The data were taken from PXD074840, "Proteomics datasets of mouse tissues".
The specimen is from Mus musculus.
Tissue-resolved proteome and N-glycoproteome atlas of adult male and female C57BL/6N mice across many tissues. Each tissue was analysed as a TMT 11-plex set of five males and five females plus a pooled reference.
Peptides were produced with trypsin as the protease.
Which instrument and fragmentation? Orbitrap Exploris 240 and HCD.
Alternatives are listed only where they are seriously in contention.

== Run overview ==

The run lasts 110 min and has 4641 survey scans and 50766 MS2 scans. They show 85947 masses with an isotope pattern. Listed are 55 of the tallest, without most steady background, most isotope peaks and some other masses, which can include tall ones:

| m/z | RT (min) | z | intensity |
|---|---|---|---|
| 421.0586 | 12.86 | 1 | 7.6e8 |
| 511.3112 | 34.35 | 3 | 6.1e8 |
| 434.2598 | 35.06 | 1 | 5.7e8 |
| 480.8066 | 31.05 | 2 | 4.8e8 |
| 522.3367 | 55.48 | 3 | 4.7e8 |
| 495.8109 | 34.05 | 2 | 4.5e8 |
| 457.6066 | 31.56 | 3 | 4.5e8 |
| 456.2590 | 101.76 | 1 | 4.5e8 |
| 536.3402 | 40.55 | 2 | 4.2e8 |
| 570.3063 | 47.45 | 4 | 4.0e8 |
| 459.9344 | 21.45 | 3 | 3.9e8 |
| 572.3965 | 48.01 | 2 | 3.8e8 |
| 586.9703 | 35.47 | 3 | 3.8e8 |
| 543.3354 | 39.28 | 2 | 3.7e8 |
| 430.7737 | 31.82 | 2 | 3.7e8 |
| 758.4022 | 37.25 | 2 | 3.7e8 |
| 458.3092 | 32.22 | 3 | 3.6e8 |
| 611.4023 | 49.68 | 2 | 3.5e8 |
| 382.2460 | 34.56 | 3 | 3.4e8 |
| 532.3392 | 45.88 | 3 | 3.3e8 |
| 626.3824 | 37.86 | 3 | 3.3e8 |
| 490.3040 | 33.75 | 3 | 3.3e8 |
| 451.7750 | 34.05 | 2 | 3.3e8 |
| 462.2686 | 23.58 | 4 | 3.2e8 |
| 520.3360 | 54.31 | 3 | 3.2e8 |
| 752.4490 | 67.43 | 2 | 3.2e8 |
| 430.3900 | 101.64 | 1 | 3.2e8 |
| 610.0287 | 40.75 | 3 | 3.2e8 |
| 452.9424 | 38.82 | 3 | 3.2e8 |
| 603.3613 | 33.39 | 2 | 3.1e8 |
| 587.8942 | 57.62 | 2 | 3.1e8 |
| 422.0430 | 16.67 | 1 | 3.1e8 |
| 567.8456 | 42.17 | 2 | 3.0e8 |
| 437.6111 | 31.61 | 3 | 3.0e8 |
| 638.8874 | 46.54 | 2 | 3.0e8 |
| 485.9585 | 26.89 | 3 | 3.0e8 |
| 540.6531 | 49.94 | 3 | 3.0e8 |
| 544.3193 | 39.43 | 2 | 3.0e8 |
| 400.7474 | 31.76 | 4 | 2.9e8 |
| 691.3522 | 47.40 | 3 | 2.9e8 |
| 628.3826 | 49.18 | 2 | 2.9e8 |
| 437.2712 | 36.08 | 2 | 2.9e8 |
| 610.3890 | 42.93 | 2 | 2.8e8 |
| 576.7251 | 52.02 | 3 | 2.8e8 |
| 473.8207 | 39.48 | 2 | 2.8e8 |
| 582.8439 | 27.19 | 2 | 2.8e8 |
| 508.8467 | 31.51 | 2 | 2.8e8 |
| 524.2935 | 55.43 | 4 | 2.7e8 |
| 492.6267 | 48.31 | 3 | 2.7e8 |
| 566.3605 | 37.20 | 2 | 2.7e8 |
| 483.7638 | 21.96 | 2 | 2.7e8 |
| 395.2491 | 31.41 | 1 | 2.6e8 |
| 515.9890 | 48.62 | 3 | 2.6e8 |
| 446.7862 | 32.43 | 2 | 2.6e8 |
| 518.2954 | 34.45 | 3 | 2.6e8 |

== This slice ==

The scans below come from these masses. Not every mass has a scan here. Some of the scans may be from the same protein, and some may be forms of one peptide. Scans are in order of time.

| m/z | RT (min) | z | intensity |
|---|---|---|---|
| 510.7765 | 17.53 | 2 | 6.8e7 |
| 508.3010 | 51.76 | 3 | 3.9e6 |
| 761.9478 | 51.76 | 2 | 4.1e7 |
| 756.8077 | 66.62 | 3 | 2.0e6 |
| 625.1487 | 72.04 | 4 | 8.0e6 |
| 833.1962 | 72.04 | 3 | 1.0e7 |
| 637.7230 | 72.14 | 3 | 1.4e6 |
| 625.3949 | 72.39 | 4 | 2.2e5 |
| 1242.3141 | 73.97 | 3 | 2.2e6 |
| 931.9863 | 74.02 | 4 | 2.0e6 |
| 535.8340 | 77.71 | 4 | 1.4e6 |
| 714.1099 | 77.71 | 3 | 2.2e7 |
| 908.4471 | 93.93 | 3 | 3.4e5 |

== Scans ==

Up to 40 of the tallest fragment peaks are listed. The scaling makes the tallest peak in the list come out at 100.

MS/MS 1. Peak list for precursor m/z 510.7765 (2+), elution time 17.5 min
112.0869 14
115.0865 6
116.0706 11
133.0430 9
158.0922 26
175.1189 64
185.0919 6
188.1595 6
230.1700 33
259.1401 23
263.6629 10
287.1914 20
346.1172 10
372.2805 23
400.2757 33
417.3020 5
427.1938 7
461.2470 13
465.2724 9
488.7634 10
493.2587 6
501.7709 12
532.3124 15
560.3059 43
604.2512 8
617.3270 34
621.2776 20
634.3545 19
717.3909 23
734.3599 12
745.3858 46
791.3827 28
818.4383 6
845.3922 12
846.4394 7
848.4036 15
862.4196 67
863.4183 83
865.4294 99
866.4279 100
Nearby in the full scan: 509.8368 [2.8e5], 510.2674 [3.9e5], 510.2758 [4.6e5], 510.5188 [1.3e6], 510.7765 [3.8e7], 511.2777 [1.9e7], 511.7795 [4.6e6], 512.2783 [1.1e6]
Assigned peaks:
175.12 → y1
461.25 → y4
621.28 → y5
734.36 → y6
287.19 → b1
400.28 → b2
560.31 → b3
617.33 → b4
745.39 → b5
846.44 → b6
158.09 → y1-NH3
259.14 → y2-NH3
604.25 → y5-NH3
372.28 → a2
532.31 → a3
717.39 → a5
818.44 → a6
501.77 → parent-H2O^2
346.12 → internal-C(+57.02)GQ
112.09 → Imm-R-NH3
133.04 → Imm-C(cam)
230.17 → whole tag
Ranked matches:
1. (+229.16)-GIC(+57.02)GQTR (very high)
Source protein: Ester hydrolase C11orf54 homolog (Q91V76)

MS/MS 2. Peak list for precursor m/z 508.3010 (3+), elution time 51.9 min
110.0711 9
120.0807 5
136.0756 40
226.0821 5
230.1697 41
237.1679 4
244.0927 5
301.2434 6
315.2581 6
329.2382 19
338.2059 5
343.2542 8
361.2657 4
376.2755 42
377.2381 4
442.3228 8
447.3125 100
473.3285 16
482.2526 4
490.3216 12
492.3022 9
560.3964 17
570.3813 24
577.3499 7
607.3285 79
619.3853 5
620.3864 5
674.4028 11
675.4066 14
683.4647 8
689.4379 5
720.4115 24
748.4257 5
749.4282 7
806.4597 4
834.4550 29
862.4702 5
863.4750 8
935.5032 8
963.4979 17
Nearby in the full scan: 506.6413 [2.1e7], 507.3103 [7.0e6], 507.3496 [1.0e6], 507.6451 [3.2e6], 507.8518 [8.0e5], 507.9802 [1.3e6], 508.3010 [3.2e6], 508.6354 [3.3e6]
Assigned peaks:
376.28 → y1
447.31 → y2
560.40 → y3
689.44 → y4
329.24 → b1
492.30 → b2
607.33 → b3
720.41 → b4
834.46 → b5
963.50 → b6
301.24 → a1
806.46 → a5
935.50 → a6
226.08 → internal-NE-H2O
244.09 → internal-NE
136.08 → Imm-Y
230.17 → whole tag
Ranked matches:
1. (+229.16)-VYDLNEIAK(+229.16) (very high)
Source protein: Ester hydrolase C11orf54 homolog (Q91V76)

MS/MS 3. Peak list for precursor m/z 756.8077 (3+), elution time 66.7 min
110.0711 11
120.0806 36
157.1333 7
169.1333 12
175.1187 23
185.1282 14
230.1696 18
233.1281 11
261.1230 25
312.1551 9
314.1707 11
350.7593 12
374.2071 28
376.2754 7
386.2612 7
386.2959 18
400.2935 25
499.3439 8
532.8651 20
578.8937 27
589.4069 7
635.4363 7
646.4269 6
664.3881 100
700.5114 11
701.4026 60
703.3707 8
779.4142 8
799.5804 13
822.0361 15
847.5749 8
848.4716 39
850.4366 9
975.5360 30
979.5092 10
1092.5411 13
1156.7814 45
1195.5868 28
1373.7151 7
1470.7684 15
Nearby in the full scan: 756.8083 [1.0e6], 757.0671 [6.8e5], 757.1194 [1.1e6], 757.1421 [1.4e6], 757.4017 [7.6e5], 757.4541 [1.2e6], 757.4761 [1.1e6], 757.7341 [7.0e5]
Assigned peaks:
376.28 → y1
847.57 → y3
1156.78 → y6
578.89 → y6^2
635.44 → y7^2
822.04 → y10^2
185.13 → b2
314.17 → b3
157.13 → a2
230.17 → whole tag
Ranked matches:
1. IAEVGGVPYLLPLVNK(+229.16)K(+229.16) (high)
Source protein: Ester hydrolase C11orf54 homolog (Q91V76)

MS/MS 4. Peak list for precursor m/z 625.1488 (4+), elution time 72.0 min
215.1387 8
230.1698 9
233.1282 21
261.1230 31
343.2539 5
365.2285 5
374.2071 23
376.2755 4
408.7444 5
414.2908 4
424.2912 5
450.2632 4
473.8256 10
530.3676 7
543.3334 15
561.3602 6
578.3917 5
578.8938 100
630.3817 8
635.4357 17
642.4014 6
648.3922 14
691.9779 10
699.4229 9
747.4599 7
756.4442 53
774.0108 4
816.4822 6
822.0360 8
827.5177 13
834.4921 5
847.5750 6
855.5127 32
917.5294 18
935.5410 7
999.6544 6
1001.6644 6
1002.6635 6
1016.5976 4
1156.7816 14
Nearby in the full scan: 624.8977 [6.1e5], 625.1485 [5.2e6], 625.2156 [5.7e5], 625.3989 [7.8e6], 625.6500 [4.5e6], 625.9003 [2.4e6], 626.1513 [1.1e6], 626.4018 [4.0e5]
Compared with scan 3, this peptide measures about 229.16 Da heavier. Shared peaks include scan 3's y1, y3, y6, y6^2, y7^2 and y10^2. Shifted by that mass: that scan's b2 to 414.29, b3 to 543.33.
Assigned peaks:
376.28 → y1
847.58 → y3
424.29 → y3^2
473.83 → y4^2
530.37 → y5^2
1156.78 → y6
578.89 → y6^2
635.44 → y7^2
691.98 → y8^2
822.04 → y10^2
343.25 → b1
414.29 → b2
543.33 → b3
642.40 → b4
699.42 → b5
756.44 → b6
855.51 → b7
827.52 → a7
233.13 → internal-PY-CO
261.12 → internal-PY
374.21 → internal-PYL
230.17 → whole tag
Ranked matches:
1. (+229.16)-IAEVGGVPYLLPLVNK(+229.16)K(+229.16) (very high)
Source protein: Ester hydrolase C11orf54 homolog (Q91V76)

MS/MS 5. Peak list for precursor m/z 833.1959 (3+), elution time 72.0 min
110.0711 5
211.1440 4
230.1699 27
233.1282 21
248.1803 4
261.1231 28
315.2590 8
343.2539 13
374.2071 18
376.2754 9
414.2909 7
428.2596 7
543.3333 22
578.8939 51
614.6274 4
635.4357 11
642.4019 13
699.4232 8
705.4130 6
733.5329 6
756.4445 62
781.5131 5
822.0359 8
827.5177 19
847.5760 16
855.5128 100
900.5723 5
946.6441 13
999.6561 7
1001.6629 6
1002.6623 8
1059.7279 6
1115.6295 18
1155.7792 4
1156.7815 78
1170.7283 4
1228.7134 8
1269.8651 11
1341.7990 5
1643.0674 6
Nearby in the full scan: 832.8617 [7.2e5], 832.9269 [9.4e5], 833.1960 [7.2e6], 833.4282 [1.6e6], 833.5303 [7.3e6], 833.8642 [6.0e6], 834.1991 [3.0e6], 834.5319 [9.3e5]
The same neutral mass as scan 4, in a different charge state and at about the same time. Shared peaks include scan 4's b6, b7, y1, y3, y6, y6^2, y7^2 and y10^2.
Assigned peaks:
376.28 → y1
733.53 → y2
847.58 → y3
946.64 → y4
1059.73 → y5
1156.78 → y6
578.89 → y6^2
1269.87 → y7
635.44 → y7^2
1643.07 → y10
822.04 → y10^2
343.25 → b1
414.29 → b2
543.33 → b3
642.40 → b4
699.42 → b5
756.44 → b6
855.51 → b7
1115.63 → b9
1228.71 → b10
1341.80 → b11
315.26 → a1
827.52 → parent-NH3^3
211.14 → internal-LP
233.13 → internal-PY-CO
261.12 → internal-PY
374.21 → internal-PYL
781.51 → internal-PLVNK(+229.16)
230.17 → whole tag
Ranked matches:
1. (+229.16)-IAEVGGVPYLLPLVNK(+229.16)K(+229.16) (very high)
Source protein: Ester hydrolase C11orf54 homolog (Q91V76)

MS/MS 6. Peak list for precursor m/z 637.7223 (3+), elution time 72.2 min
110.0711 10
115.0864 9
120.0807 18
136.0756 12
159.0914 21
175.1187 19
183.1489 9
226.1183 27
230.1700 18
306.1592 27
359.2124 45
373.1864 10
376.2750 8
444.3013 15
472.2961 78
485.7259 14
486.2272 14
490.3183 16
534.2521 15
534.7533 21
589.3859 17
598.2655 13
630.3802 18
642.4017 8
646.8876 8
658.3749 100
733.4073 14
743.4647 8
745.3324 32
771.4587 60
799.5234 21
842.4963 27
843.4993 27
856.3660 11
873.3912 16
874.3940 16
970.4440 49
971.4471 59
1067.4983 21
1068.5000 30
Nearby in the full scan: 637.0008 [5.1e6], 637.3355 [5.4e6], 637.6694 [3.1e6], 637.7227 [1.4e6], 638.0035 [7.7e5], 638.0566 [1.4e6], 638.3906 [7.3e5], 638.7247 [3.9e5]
Relative to scan 3, the neutral mass is about 357.26 Da lighter. Recurring here: that scan's y1. Moved by the same mass: that scan's y3 to 490.32 (y2 here), y6 to 799.52 (y5 here).
Assigned peaks:
376.28 → y1
490.32 → y2
589.39 → y3
799.52 → y5
136.08 → Imm-Y
230.17 → whole tag
Ranked matches:
1. IAEVGGVPYLLPLVNK(+229.16) (moderate)
Source protein: Ester hydrolase C11orf54 homolog (Q91V76), if the peptide is right

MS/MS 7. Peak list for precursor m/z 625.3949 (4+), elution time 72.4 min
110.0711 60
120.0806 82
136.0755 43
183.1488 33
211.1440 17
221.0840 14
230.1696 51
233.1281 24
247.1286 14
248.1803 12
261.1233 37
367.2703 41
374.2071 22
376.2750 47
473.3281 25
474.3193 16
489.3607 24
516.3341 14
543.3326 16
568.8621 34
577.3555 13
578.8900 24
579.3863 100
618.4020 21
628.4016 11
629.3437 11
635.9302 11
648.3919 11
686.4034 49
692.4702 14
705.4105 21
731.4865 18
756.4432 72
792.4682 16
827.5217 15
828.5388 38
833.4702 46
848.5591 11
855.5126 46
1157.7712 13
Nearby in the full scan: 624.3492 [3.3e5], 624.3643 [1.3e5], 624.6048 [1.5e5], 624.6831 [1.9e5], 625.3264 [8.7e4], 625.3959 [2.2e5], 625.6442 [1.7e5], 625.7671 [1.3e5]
Relative to scan 4, this peptide measures about 0.98 Da heavier. Recurring here: scan 4's b3, b6, b7 and y1. Shifted by that mass, divided by the ion's charge: scan 4's y3 to 848.56, y4^2 to 474.32, y6 to 1157.77, y6^2 to 579.39, y7^2 to 635.93.
Assigned peaks:
376.28 → y1
367.27 → y2^2
848.56 → y3
474.32 → y4^2
1157.77 → y6
579.39 → y6^2
635.93 → y7^2
692.47 → y8^2
516.33 → y9^3
543.33 → b3
756.44 → b6
855.51 → b7
827.52 → a7
374.21 → internal-PYL
136.08 → Imm-Y
230.17 → whole tag
Ranked matches:
1. (+229.16)-IAEVGGVPYLLPLVN(+0.98)K(+229.16)K(+229.16) (very high)
Source protein: Ester hydrolase C11orf54 homolog (Q91V76)

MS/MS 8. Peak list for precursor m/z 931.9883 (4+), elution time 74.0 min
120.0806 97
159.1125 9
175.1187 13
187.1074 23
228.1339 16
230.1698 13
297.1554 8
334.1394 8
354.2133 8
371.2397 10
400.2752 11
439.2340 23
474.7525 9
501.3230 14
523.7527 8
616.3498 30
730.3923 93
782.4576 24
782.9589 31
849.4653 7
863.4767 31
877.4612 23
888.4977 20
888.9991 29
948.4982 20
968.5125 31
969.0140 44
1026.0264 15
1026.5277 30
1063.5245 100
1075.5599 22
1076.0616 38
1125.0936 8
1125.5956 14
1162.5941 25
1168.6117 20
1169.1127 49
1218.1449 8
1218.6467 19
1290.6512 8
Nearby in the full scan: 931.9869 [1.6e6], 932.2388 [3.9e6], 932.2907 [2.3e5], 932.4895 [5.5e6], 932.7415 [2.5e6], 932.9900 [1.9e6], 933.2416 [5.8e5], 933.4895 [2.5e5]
Assigned peaks:
175.12 → y1
371.24 → y3
863.48 → y7
782.46 → y11^2
888.50 → y13^2
968.51 → y14^2
1026.03 → y15^2
1075.56 → y16^2
1125.09 → y17^2
1168.61 → y18^2
1218.14 → y19^2
400.28 → b2
501.32 → b3
616.35 → b4
730.39 → b5
877.46 → b6
948.50 → b7
1063.52 → b8
1162.59 → b9
1290.65 → b10
354.21 → y3-NH3
849.47 → a6
159.11 → internal-VS-CO
187.11 → internal-VS
228.13 → internal-VQ
334.14 → internal-FAD
120.08 → Imm-F
230.17 → whole tag
782.96 → y11^2+i
889.00 → y13^2+i
969.01 → y14^2+i
1026.53 → y15^2+i
1076.06 → y16^2+i
1125.60 → y17^2+i
1169.11 → y18^2+i
1218.65 → y19^2+i
Ranked matches:
1. (+229.16)-GLTDNFADVQVSVVDC(+57.02)PDLTK(+229.16)EPFTFPVR (very high)
Source protein: Ester hydrolase C11orf54 homolog (Q91V76)

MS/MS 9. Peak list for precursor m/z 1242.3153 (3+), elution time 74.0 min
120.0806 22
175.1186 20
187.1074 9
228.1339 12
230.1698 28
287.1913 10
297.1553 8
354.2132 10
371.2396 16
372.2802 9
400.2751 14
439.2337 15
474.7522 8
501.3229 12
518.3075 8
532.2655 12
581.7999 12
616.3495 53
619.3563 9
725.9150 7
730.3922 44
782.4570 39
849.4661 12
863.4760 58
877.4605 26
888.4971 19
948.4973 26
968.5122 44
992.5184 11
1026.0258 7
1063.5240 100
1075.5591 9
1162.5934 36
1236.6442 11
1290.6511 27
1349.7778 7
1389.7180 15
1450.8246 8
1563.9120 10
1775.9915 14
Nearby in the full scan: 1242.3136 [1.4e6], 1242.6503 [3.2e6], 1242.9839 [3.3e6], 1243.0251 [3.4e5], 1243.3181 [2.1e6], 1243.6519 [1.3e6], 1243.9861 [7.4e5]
The same neutral mass as scan 8, at another charge and at about the same time. Shared peaks include scan 8's y1, y3, y7, y11^2, y13^2, y14^2, y15^2 and y16^2.
Assigned peaks:
175.12 → y1
371.24 → y3
518.31 → y4
619.36 → y5
863.48 → y7
992.52 → y8
1349.78 → y9
1450.82 → y10
725.92 → y10^2
1563.91 → y11
782.46 → y11^2
1775.99 → y13
888.50 → y13^2
968.51 → y14^2
1026.03 → y15^2
1075.56 → y16^2
287.19 → b1
400.28 → b2
501.32 → b3
616.35 → b4
730.39 → b5
877.46 → b6
948.50 → b7
1063.52 → b8
1162.59 → b9
1290.65 → b10
1389.72 → b11
354.21 → y3-NH3
372.28 → a2
849.47 → a6
1236.64 → parent-NH3^3
187.11 → internal-VS
228.13 → internal-VQ
120.08 → Imm-F
230.17 → whole tag
Ranked matches:
1. (+229.16)-GLTDNFADVQVSVVDC(+57.02)PDLTK(+229.16)EPFTFPVR (very high)
Source protein: Ester hydrolase C11orf54 homolog (Q91V76)

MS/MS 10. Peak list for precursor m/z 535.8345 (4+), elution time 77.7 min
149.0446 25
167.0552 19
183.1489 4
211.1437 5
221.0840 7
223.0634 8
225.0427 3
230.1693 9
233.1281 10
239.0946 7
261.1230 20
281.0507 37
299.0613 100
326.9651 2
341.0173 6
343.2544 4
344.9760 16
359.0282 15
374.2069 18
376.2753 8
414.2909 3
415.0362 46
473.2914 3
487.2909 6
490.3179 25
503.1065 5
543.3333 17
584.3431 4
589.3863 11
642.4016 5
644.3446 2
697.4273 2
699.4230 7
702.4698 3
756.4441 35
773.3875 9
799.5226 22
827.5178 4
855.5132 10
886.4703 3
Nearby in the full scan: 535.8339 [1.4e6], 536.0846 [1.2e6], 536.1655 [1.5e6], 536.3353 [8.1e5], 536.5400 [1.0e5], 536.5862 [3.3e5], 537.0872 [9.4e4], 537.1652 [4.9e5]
Against scan 5, the neutral mass is about 357.26 Da lighter. Recurring here: scan 5's b1, b2, b3, b4, b5, b6, b7 and y1. Shifted by that mass: that scan's y3 to 490.32 (y2 here), y4 to 589.39 (y3 here), y5 to 702.47 (y4 here), y6 to 799.52 (y5 here).
Assigned peaks:
376.28 → y1
490.32 → y2
589.39 → y3
702.47 → y4
799.52 → y5
343.25 → b1
414.29 → b2
543.33 → b3
642.40 → b4
699.42 → b5
756.44 → b6
855.51 → b7
473.29 → y2-NH3
827.52 → a7
374.21 → internal-PYL
487.29 → internal-PYLL
584.34 → internal-PYLLP
697.43 → internal-PYLLPL
230.17 → whole tag
Ranked matches:
1. (+229.16)-IAEVGGVPYLLPLVNK(+229.16) (very high)
Source protein: Ester hydrolase C11orf54 homolog (Q91V76)

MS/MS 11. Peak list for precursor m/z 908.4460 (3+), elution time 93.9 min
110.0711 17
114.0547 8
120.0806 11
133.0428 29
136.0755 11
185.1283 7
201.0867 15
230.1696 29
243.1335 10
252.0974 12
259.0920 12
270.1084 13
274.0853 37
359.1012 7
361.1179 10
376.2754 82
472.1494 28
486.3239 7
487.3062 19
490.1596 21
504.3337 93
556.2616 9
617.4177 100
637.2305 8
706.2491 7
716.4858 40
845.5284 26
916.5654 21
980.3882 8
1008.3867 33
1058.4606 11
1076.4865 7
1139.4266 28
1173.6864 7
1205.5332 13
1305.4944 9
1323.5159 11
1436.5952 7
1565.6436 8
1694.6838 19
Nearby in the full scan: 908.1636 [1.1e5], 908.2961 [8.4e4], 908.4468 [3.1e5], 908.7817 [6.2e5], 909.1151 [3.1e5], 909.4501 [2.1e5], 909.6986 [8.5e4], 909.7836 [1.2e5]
Assigned peaks:
376.28 → y1
504.33 → y2
617.42 → y3
716.49 → y4
845.53 → y5
916.57 → y6
114.05 → b1
274.09 → b2
361.12 → b3
490.16 → b4
637.23 → b5
1008.39 → b8
1139.43 → b9
1323.52 → b11
1436.60 → b12
1565.64 → b13
1694.68 → b14
486.32 → y2-H2O
487.31 → y2-NH3
472.15 → b4-H2O
706.25 → b6-H2O
1305.49 → b11-H2O
980.39 → a8
185.13 → internal-LA
201.09 → internal-AE
243.13 → internal-LE
259.09 → internal-EE
556.26 → internal-PSLEE
110.07 → Imm-H
120.08 → Imm-F
133.04 → Imm-C(cam)
230.17 → whole tag
Ranked matches:
1. (+42.01)-AC(+57.02)SEFSFHMPSLEELAEVLQK(+229.16) (very high)
Source protein: Ester hydrolase C11orf54 homolog (Q91V76)

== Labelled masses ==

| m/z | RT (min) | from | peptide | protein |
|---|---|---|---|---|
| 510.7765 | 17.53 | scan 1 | (+229.16)-GIC(+57.02)GQTR | Ester hydrolase C11orf54 homolog (Q91V76) |
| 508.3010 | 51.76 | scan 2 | (+229.16)-VYDLNEIAK(+229.16) | Ester hydrolase C11orf54 homolog (Q91V76) |
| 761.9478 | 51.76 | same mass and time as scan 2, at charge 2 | (+229.16)-VYDLNEIAK(+229.16) | Ester hydrolase C11orf54 homolog (Q91V76) |
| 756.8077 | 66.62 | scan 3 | IAEVGGVPYLLPLVNK(+229.16)K(+229.16) | Ester hydrolase C11orf54 homolog (Q91V76) |
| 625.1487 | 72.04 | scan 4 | (+229.16)-IAEVGGVPYLLPLVNK(+229.16)K(+229.16) | Ester hydrolase C11orf54 homolog (Q91V76) |
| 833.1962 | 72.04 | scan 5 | (+229.16)-IAEVGGVPYLLPLVNK(+229.16)K(+229.16) | Ester hydrolase C11orf54 homolog (Q91V76) |
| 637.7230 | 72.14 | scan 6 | IAEVGGVPYLLPLVNK(+229.16) (uncertain) | Ester hydrolase C11orf54 homolog (Q91V76), if the peptide is right |
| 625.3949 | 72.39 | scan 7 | (+229.16)-IAEVGGVPYLLPLVN(+0.98)K(+229.16)K(+229.16) | Ester hydrolase C11orf54 homolog (Q91V76) |
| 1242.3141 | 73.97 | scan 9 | (+229.16)-GLTDNFADVQVSVVDC(+57.02)PDLTK(+229.16)EPFTFPVR | Ester hydrolase C11orf54 homolog (Q91V76) |
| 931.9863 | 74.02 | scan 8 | (+229.16)-GLTDNFADVQVSVVDC(+57.02)PDLTK(+229.16)EPFTFPVR | Ester hydrolase C11orf54 homolog (Q91V76) |
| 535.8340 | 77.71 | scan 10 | (+229.16)-IAEVGGVPYLLPLVNK(+229.16) | Ester hydrolase C11orf54 homolog (Q91V76) |
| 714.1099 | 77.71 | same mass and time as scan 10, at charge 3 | (+229.16)-IAEVGGVPYLLPLVNK(+229.16) | Ester hydrolase C11orf54 homolog (Q91V76) |
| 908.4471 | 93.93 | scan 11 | (+42.01)-AC(+57.02)SEFSFHMPSLEELAEVLQK(+229.16) | Ester hydrolase C11orf54 homolog (Q91V76) |

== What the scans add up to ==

- Scans 1, 2, 3, 4, 5, 7, 8, 9, 10 and 11: 6 peptides of Ester hydrolase C11orf54 homolog (Q91V76). These scans cover residues 2-75 and 77-85 of its 315 residues. Scan 6 may belong here too.